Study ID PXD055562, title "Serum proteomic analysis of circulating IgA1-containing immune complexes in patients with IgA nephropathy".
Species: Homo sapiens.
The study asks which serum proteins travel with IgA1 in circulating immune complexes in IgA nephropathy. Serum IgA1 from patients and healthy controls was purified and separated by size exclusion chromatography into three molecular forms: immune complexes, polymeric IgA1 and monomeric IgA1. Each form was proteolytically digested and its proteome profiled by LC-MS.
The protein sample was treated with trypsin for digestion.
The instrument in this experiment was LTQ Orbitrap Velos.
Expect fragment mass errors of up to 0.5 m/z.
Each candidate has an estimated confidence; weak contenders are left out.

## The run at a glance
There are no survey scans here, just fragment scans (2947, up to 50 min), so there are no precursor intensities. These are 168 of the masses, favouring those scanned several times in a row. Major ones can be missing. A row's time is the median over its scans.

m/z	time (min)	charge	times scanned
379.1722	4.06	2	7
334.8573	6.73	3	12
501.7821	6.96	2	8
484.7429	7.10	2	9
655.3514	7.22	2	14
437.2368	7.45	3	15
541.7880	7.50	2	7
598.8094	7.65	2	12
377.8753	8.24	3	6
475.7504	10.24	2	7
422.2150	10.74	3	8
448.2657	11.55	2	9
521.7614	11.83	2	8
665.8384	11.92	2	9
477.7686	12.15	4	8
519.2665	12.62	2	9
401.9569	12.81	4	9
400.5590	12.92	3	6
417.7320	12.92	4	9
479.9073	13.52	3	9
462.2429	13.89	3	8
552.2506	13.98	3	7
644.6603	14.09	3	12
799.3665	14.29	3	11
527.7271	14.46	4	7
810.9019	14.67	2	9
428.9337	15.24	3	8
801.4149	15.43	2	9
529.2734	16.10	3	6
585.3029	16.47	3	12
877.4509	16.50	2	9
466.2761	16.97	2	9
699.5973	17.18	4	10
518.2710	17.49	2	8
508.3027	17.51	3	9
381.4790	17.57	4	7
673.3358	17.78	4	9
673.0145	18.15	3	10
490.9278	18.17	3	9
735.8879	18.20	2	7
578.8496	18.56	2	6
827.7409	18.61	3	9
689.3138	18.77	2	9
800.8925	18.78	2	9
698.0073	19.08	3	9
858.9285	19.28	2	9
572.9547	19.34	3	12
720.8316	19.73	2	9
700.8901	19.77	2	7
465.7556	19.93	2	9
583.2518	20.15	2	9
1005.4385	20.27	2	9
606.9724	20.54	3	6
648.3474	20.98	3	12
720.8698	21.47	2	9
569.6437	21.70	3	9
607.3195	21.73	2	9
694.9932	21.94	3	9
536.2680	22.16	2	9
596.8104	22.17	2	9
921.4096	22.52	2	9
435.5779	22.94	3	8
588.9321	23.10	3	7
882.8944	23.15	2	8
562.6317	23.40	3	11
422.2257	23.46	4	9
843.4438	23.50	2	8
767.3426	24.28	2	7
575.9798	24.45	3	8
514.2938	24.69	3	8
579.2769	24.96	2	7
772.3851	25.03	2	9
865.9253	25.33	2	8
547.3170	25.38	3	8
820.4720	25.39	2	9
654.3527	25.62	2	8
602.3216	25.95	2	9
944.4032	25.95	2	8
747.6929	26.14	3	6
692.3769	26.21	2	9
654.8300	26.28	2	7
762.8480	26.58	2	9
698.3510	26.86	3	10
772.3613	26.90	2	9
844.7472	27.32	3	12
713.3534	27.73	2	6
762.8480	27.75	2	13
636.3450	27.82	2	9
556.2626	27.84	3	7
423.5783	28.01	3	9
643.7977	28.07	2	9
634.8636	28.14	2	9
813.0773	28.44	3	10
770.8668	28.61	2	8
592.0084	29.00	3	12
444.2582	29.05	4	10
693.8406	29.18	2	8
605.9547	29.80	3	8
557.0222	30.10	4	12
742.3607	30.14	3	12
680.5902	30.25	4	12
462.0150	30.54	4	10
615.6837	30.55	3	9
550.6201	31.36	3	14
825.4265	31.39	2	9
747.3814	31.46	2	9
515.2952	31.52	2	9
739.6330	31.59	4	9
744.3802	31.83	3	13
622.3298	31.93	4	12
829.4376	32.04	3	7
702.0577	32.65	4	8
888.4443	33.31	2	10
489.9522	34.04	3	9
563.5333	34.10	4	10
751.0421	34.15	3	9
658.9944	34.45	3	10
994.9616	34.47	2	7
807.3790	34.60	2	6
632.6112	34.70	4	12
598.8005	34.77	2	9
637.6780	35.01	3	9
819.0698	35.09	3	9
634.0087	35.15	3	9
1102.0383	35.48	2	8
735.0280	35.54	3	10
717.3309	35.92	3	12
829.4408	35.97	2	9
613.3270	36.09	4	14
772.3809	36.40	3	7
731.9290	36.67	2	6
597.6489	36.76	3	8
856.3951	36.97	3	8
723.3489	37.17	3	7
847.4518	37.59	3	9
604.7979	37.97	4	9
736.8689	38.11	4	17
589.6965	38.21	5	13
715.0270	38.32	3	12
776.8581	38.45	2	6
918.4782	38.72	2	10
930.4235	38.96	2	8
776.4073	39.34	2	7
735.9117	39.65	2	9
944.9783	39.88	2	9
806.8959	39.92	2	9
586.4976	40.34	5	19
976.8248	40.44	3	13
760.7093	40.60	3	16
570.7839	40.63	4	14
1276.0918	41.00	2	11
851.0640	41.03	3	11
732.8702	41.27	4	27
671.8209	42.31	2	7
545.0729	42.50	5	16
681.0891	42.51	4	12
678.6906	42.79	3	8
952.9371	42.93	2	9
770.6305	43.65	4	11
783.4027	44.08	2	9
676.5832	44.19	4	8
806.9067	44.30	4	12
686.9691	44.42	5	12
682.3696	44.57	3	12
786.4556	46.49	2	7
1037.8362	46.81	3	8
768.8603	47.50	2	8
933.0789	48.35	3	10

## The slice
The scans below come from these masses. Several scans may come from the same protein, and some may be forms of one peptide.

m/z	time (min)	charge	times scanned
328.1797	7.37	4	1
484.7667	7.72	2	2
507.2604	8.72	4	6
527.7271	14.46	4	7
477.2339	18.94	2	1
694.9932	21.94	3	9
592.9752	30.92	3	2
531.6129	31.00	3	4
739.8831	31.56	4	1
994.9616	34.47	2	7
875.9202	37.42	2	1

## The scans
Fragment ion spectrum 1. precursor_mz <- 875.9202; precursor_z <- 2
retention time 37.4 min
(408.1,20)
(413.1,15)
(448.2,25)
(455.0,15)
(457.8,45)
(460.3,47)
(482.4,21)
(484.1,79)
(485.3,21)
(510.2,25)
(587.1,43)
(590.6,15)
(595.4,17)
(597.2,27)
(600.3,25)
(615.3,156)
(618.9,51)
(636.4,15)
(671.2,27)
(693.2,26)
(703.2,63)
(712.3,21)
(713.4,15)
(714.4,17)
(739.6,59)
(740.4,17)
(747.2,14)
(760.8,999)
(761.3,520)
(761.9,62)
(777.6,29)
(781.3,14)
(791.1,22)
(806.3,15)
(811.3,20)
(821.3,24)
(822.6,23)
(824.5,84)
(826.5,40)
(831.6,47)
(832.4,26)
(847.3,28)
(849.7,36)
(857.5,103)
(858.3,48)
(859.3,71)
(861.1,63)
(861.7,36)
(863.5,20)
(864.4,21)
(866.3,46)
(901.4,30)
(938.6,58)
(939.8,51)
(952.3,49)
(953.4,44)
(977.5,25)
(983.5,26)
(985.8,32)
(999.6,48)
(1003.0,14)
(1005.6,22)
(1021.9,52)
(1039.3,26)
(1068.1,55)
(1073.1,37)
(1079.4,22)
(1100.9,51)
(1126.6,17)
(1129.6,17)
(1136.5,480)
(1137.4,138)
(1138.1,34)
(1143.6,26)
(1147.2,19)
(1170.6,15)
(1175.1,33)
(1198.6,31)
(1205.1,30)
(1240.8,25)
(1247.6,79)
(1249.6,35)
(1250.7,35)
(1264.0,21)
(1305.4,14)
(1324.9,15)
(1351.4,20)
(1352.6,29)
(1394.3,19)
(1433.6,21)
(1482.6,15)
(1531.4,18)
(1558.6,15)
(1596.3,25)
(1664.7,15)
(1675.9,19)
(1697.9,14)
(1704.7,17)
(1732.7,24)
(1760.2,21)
Possible identities:
#1 VMPACLPSPDYMVTAR	0.99
From: Apolipoprotein(a) (LPA, P08519)
Annotated peaks: 952.3 y8, 1039.3 y9, 1136.5 y10, 1249.6 y11, 1352.6 y12, 760.8 y14 2+, 826.5 y15 2+, 615.3 b6, 712.3 b7, 484.1 b5-H2O, 597.2 b6-H2O, 1137.4 y10 isotope

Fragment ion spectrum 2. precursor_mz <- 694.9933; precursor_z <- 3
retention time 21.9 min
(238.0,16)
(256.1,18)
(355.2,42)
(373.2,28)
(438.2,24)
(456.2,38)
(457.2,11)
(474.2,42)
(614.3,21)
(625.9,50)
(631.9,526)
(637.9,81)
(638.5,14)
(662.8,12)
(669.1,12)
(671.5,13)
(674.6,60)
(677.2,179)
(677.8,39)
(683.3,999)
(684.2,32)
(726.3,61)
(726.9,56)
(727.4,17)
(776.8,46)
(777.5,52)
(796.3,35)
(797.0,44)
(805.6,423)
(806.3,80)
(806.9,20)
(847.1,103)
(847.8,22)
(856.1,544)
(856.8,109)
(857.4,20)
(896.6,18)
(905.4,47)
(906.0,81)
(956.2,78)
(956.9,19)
Possible identities:
#1 ATTVTGTPCQEWAAQEPHR	0.90
From: Apolipoprotein(a) (LPA, P08519)
Annotated peaks: 677.8 y11 2+, 726.3 y12 2+, 776.8 y13 2+, 805.6 y14 2+, 856.1 y15 2+, 905.4 y16 2+, 956.2 y17 2+, 637.9 y17 3+, 373.2 b4, 474.2 b5, 847.1 y15-H2O 2+, 355.2 b4-H2O, 456.2 b5-H2O, 614.3 b7-H2O, 457.2 b5-H2O isotope

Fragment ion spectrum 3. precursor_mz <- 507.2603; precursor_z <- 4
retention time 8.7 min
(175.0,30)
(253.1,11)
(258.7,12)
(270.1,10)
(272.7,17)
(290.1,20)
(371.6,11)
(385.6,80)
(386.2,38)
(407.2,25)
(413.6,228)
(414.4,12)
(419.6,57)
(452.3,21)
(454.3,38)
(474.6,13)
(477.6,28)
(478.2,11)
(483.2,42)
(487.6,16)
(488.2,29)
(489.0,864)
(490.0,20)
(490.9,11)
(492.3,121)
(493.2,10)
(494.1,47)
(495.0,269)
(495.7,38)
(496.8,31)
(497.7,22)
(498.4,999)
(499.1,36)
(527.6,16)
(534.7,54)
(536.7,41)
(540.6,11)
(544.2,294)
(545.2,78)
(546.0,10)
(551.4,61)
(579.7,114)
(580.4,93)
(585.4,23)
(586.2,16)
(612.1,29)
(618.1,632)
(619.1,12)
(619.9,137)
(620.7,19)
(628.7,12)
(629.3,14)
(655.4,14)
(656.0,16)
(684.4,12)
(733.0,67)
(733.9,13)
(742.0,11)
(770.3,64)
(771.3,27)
Possible identities:
#1 IRHHPEHFSGRPREDR	0.99
From: Fibronectin (FN1, P02751)
Annotated peaks: 175.0 y1, 495.0 y12 3+, 407.2 b3, 544.2 b4, 770.3 b6, 385.6 b6 2+, 454.3 b7 2+, 579.7 b14 3+, 618.1 b15 3+, 619.9 y10-H2O 2+, 413.6 y10-H2O 3+, 489.0 y12-H2O 3+, 580.4 y14-H2O 3+, 545.2 b4 isotope, 771.3 b6 isotope

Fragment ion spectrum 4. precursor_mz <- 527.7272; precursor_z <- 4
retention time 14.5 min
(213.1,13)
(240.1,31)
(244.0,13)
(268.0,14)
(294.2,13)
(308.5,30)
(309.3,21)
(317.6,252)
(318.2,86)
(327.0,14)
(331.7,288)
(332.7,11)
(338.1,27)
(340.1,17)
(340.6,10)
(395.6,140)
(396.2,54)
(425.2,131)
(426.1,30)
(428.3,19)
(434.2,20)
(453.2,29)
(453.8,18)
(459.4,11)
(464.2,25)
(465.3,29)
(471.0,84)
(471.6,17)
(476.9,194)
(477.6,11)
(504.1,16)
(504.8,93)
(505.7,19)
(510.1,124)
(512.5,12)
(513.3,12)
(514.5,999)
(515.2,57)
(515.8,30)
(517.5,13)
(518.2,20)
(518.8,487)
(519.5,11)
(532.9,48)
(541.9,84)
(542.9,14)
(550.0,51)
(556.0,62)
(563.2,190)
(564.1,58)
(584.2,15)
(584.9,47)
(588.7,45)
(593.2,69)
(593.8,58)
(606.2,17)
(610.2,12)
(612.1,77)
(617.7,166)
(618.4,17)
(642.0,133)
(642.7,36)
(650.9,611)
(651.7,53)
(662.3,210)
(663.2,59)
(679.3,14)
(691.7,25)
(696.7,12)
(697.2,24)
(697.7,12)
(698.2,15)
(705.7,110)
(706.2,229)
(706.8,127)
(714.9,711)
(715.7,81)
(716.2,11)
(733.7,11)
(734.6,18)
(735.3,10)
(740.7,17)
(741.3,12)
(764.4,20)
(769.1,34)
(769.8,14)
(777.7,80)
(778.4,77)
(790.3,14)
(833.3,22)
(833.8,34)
Possible identities:
#1 EQSHVVQDCYHGDGQSYR	0.99
From: Apolipoprotein(a) (LPA, P08519)
Annotated peaks: 338.1 y2, 425.2 y3, 541.9 y9 2+, 650.9 y11 2+, 714.9 y12 2+, 476.9 y12 3+, 510.1 y13 3+, 617.7 y16 3+, 778.4 b14 2+, 642.0 y11-H2O 2+, 240.1 b2-H2O, 464.2 b4-H2O, 563.2 b5-H2O, 662.3 b6-H2O, 504.8 b9-H2O 2+, 426.1 y3 isotope, 663.2 b6-H2O isotope

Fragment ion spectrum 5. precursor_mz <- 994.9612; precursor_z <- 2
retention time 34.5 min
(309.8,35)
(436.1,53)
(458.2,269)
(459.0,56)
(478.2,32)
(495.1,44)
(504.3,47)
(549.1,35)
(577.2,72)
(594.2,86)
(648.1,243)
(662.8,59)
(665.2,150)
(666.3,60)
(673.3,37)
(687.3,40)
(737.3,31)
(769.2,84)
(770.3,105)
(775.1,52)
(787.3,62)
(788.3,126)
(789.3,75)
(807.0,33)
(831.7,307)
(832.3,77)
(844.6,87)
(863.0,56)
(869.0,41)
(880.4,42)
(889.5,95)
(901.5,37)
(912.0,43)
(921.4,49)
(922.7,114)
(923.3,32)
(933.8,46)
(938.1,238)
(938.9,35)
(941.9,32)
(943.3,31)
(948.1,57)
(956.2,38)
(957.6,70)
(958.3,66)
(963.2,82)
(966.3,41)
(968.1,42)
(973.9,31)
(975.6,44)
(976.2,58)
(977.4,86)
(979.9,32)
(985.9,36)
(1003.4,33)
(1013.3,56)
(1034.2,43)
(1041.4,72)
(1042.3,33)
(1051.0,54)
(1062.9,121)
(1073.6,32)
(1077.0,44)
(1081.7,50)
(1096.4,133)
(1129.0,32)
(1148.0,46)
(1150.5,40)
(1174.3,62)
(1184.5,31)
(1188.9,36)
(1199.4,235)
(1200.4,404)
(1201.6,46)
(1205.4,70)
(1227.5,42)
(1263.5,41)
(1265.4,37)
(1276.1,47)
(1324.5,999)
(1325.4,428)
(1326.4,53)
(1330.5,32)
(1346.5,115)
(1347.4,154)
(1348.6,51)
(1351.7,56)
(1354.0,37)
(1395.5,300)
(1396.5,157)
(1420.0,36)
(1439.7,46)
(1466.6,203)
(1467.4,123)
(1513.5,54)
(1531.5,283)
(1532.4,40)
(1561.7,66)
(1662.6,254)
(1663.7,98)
Possible identities:
#1 NPDPVAAPWCYTTDPSVR	0.99
From: Apolipoprotein(a) (LPA, P08519)
Annotated peaks: 458.2 y4, 1041.4 y9, 1227.5 y10, 1324.5 y11, 1395.5 y12, 1466.6 y13, 1662.6 y15, 831.7 y15 2+, 889.5 y16 2+, 938.1 y17 2+, 594.2 b6, 665.2 b7, 1531.5 b14, 577.2 b6-NH3, 648.1 b7-NH3, 1513.5 b14-H2O, 495.1 a5, 985.9 precursor-H2O 2+, 459.0 y4 isotope, 666.3 b7 isotope, 1042.3 y9 isotope, 1325.4 y11 isotope, 1396.5 y12 isotope, 1467.4 y13 isotope, 1532.4 b14 isotope, 1663.7 y15 isotope

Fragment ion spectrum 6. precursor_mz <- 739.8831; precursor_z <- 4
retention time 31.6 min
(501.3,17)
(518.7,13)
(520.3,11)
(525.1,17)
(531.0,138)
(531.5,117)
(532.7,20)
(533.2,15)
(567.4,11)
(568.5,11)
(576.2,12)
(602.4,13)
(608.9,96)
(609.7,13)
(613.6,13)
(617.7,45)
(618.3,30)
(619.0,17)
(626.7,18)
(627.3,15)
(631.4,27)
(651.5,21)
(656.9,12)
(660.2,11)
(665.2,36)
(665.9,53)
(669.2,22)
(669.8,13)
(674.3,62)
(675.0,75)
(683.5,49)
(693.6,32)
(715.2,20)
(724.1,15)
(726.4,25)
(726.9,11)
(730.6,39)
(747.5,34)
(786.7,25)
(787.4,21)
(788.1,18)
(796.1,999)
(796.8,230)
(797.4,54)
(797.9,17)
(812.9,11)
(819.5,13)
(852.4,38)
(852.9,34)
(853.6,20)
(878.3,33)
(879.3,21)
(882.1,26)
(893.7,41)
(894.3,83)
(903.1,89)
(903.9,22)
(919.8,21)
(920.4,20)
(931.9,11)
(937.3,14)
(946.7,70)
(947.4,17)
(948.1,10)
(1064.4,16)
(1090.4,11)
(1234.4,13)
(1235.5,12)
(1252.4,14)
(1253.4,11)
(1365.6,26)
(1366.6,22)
Possible identities:
#1 LGIHPSDSEGELNIELTESYVDLGIKK	0.90
#2 YLDKTEQWSTLPPETKDHAVDLIQK with an M+1 precursor	0.05
More than one sequence is compatible with the scan.
From: Centrosomal protein of 152 kDa (CEP152, O94986)
Annotated peaks, assuming the first: 1365.6 y12, 683.5 y12 2+, 903.1 b17 2+, 894.3 b17-H2O 2+, 531.0 y14-H2O 3+ or y14-NH3 3+, 1366.6 y12 isotope

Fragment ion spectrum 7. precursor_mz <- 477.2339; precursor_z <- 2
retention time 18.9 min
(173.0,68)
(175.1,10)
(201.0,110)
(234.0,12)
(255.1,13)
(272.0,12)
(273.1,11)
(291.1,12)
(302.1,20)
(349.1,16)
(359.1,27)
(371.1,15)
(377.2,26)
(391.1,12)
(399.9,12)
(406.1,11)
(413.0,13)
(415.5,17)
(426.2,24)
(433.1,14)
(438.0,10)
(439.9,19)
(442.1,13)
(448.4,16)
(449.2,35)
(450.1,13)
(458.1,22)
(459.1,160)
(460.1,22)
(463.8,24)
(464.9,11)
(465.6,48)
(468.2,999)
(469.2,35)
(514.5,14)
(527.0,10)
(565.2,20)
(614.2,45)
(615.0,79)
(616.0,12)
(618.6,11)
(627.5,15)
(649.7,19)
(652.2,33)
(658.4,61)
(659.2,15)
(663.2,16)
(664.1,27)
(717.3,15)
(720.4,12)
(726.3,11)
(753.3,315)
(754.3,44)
Possible identities:
#1 SLTSCLDSK	0.98
From: Apolipoprotein M (APOM, O95445)
Annotated peaks: 565.2 y5, 652.2 y6, 753.3 y7, 377.2 y7 2+, 201.0 b2, 173.0 a2, 468.2 precursor-H2O 2+, 754.3 y7 isotope

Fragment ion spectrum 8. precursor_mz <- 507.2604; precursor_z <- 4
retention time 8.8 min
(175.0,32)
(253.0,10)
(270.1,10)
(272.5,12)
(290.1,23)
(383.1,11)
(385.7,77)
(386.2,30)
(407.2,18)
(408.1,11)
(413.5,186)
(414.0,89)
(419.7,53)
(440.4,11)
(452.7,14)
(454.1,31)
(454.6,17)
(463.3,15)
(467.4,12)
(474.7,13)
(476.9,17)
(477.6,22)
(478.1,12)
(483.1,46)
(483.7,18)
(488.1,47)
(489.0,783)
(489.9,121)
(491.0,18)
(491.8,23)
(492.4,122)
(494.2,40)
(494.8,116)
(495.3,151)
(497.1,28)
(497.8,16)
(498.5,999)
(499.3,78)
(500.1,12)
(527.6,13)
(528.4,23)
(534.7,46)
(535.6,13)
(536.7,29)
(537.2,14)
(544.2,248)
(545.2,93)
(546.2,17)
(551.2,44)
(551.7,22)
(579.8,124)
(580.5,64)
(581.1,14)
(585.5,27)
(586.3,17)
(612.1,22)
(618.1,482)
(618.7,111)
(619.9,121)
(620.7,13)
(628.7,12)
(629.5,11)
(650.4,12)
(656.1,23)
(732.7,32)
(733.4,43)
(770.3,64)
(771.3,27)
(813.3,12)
Same precursor as scan 3 and at about the same time. Shared peaks include scan 3's b4, b6, b6 2+, b7 2+, b14 3+, b15 3+, y1 and y12 3+.
Possible identities:
#1 IRHHPEHFSGRPREDR	0.80
#2 RSGQGFHGNSEVNAILSPR	0.10
More than one sequence is compatible with the scan.
From: Fibronectin (FN1, P02751), if the peptide is right
Annotated peaks, assuming the first: 175.0 y1, 290.1 y2, 494.8 y12 3+, 544.2 b4, 770.3 b6, 385.7 b6 2+, 454.1 b7 2+, 579.8 b14 3+, 618.1 b15 3+, 619.9 y10-H2O 2+, 489.0 y12-H2O 3+, 545.2 b4 isotope, 771.3 b6 isotope

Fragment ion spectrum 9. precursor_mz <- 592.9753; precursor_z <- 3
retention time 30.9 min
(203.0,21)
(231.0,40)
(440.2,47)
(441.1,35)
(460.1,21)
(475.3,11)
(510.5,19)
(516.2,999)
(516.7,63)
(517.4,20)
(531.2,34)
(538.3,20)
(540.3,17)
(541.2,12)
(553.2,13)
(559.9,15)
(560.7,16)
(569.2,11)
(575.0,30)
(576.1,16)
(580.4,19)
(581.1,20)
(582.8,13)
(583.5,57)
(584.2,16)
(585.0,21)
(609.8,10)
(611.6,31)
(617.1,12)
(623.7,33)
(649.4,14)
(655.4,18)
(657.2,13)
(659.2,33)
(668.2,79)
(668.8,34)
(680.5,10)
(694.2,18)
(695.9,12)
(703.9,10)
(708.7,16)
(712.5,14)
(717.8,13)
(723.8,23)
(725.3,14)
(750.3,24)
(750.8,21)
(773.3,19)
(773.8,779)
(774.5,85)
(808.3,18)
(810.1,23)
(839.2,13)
Possible identities:
#1 VMPICLPSKNYAEVGR	0.99
From: Haptoglobin-related protein (HPR, P00739)
Annotated peaks: 460.1 y4, 531.2 y5, 668.8 y12 2+, 231.0 b2, 623.7 b11 2+, 659.2 b12 2+, 723.8 b13 2+, 203.0 a2, 516.2 y14 3+ or a5, 773.8 y14 2+ or b14 2+

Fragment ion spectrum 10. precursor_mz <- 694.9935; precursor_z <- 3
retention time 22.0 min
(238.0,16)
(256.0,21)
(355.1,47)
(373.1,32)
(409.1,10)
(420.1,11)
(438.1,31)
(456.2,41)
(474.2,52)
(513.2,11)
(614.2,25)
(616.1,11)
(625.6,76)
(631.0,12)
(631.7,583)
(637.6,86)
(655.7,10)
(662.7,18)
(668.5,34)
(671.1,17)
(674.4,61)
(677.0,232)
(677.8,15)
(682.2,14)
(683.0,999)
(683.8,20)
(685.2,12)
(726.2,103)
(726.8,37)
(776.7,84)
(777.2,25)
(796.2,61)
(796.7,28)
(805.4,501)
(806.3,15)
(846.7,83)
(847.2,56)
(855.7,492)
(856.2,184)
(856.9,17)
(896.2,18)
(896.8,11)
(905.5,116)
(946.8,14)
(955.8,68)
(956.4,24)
The same precursor as scan 2 and at about the same time. The peaks in common include scan 2's b4, b5, y12 2+, y13 2+, y14 2+, y15 2+, y16 2+ and y17 2+.
Possible identities:
#1 ATTVTGTPCQEWAAQEPHR	0.90
From: Apolipoprotein(a) (LPA, P08519)
Annotated peaks: 726.2 y12 2+, 776.7 y13 2+, 805.4 y14 2+, 855.7 y15 2+, 905.5 y16 2+, 955.8 y17 2+, 373.1 b4, 474.2 b5, 846.7 y15-H2O 2+, 256.0 b3-H2O, 355.1 b4-H2O, 456.2 b5-H2O, 614.2 b7-H2O

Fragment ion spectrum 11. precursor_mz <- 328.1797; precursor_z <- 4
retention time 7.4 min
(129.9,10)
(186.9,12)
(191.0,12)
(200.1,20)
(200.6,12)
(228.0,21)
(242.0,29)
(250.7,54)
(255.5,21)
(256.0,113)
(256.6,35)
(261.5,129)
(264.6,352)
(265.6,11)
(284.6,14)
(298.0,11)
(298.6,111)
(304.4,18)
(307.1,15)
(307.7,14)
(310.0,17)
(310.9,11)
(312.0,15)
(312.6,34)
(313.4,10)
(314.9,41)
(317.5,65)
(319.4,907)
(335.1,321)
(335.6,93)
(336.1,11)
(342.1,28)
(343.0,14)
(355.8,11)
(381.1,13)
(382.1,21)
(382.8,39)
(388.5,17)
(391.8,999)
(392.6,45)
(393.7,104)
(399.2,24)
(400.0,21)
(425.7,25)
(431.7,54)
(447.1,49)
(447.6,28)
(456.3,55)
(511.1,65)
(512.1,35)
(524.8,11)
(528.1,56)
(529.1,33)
Possible identities:
#1 LNNGEITQHRK	0.90
#2 KTPAERDSIHR	0.05
More than one sequence is compatible with the scan.
From: C4b-binding protein alpha chain (C4BPA, P04003)
Annotated peaks, assuming the first: 335.1 y5 2+, 391.8 y6 2+, 261.5 y6 3+, 456.3 y7 2+, 228.0 b2, 342.1 b3, 399.2 b4, 528.1 b5, 264.6 b5 2+, 298.6 y7-H2O 3+, 393.7 y10-H2O 3+

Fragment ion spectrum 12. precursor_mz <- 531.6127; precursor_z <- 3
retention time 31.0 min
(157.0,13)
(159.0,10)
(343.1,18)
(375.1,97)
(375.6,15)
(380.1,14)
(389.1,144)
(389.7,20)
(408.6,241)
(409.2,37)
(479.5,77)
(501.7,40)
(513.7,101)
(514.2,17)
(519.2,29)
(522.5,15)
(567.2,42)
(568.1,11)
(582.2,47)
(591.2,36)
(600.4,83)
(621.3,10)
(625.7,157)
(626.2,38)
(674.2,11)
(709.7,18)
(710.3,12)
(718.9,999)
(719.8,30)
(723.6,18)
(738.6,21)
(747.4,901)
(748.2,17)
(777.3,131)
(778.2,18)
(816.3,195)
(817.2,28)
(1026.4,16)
Possible identities:
#1 RDGSETGLLSSFPVK	0.90
From: Cell adhesion molecule-related/down-regulated by oncogenes (CDON, Q4KMG0)
Annotated peaks: 777.3 y7, 389.1 y7 2+, 718.9 y14 2+, 816.3 b8, 408.6 b8 2+, 625.7 b12 2+, 778.2 y7 isotope, 817.2 b8 isotope

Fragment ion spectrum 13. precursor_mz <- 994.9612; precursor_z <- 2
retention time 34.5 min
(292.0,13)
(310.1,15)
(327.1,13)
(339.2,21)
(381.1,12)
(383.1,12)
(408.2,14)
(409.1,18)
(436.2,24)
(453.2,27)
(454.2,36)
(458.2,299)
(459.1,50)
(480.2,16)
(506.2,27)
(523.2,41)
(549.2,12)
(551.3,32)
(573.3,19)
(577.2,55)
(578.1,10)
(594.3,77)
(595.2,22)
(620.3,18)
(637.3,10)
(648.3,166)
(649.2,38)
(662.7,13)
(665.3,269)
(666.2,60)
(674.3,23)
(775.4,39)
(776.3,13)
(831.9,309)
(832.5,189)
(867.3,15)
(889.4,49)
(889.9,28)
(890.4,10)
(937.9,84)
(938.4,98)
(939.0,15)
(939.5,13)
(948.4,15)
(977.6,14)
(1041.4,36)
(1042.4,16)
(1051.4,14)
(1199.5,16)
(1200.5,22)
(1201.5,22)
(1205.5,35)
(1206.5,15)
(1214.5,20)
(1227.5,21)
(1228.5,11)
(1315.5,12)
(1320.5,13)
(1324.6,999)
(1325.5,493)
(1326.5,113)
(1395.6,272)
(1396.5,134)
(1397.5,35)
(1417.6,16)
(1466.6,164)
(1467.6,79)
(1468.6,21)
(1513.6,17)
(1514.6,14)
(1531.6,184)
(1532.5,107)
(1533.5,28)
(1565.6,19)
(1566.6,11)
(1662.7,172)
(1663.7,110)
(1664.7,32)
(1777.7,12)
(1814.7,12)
The same precursor as scan 5 and at about the same time. Recurring here: that scan's y10, y11, y12, y13, y15, y15 2+, y16 2+ and y17 2+.
Possible identities:
#1 NPDPVAAPWCYTTDPSVR	0.99
From: Apolipoprotein(a) (LPA, P08519)
Annotated peaks: 458.2 y4, 573.3 y5, 674.3 y6, 775.4 y7, 938.4 y8, 1041.4 y9, 1227.5 y10, 1324.6 y11, 1395.6 y12, 1466.6 y13, 1662.7 y15, 831.9 y15 2+, 889.4 y16 2+, 937.9 y17 2+, 523.2 b5, 594.3 b6, 665.3 b7, 948.4 b9, 1051.4 b10, 1214.5 b11, 1531.6 b14, 310.1 b3-NH3, 506.2 b5-NH3, 577.2 b6-NH3, 648.3 b7-NH3, 459.1 y4 isotope, 578.1 b6-NH3 isotope, 595.2 b6 isotope, 649.2 b7-NH3 isotope, 666.2 b7 isotope, 776.3 y7 isotope, 1042.4 y9 isotope, 1228.5 y10 isotope, 1325.5 y11 isotope, 1396.5 y12 isotope, 1467.6 y13 isotope, 1532.5 b14 isotope, 1663.7 y15 isotope

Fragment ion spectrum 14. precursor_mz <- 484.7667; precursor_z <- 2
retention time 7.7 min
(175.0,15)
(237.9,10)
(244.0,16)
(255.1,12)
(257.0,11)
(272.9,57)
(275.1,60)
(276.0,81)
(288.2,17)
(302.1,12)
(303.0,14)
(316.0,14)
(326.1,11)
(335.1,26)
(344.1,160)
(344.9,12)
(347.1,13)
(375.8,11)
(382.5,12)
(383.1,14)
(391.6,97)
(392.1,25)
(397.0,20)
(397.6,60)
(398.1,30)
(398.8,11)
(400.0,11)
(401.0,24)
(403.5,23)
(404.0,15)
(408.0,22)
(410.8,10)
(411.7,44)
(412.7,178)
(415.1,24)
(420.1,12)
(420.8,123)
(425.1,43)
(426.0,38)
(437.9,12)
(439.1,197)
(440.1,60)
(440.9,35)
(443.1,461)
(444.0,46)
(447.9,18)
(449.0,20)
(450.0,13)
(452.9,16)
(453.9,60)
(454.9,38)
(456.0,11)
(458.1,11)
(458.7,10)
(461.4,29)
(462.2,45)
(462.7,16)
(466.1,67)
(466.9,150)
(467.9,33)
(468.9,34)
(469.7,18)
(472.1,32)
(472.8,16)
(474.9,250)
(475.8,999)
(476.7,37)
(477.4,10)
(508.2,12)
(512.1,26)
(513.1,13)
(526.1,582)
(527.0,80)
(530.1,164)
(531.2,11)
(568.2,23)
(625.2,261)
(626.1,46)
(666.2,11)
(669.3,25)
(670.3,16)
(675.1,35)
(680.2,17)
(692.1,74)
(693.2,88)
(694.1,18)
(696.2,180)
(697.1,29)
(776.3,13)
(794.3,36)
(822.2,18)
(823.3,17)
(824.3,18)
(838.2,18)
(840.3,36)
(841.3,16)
Possible identities:
#1 NASIGLHTR	0.40
#2 SSLIQHQR	0.15
More than one sequence is compatible with the scan.
From: Mucin-4 (MUC4, Q99102), if the peptide is right
Annotated peaks, assuming the first: 276.0 y2, 526.1 y4, 696.2 y6, 392.1 y7 2+, 272.9 b3, 443.1 b5, 693.2 b7, 794.3 b8, 425.1 b5-H2O, 675.1 b7-H2O, 415.1 a5, 475.8 precursor-H2O 2+, 444.0 b5 isotope, 527.0 y4 isotope, 694.1 b7 isotope, 697.1 y6 isotope

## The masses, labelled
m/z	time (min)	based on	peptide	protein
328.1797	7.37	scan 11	LNNGEITQHRK	C4BPA
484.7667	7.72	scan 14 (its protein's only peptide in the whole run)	NASIGLHTR (only a guess)	MUC4, if the peptide is right (rests on one peptide)
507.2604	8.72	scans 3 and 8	IRHHPEHFSGRPREDR	FN1
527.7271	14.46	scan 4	EQSHVVQDCYHGDGQSYR	LPA
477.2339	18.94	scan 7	SLTSCLDSK	APOM
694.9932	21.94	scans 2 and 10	ATTVTGTPCQEWAAQEPHR	LPA
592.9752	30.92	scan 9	VMPICLPSKNYAEVGR	HPR
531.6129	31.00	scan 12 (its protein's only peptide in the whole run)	RDGSETGLLSSFPVK	CDON (rests on one peptide)
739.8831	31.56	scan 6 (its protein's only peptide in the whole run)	LGIHPSDSEGELNIELTESYVDLGIKK	CEP152 (rests on one peptide)
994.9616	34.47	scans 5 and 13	NPDPVAAPWCYTTDPSVR	LPA
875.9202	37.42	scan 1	VMPACLPSPDYMVTAR	LPA

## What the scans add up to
- Scans 1, 2, 4, 5, 10 and 13: 4 peptides of Apolipoprotein(a) (LPA, P08519). These scans cover residues 20-37, 991-1008, 1733-1751 and 1920-1935 of its 2040 residues.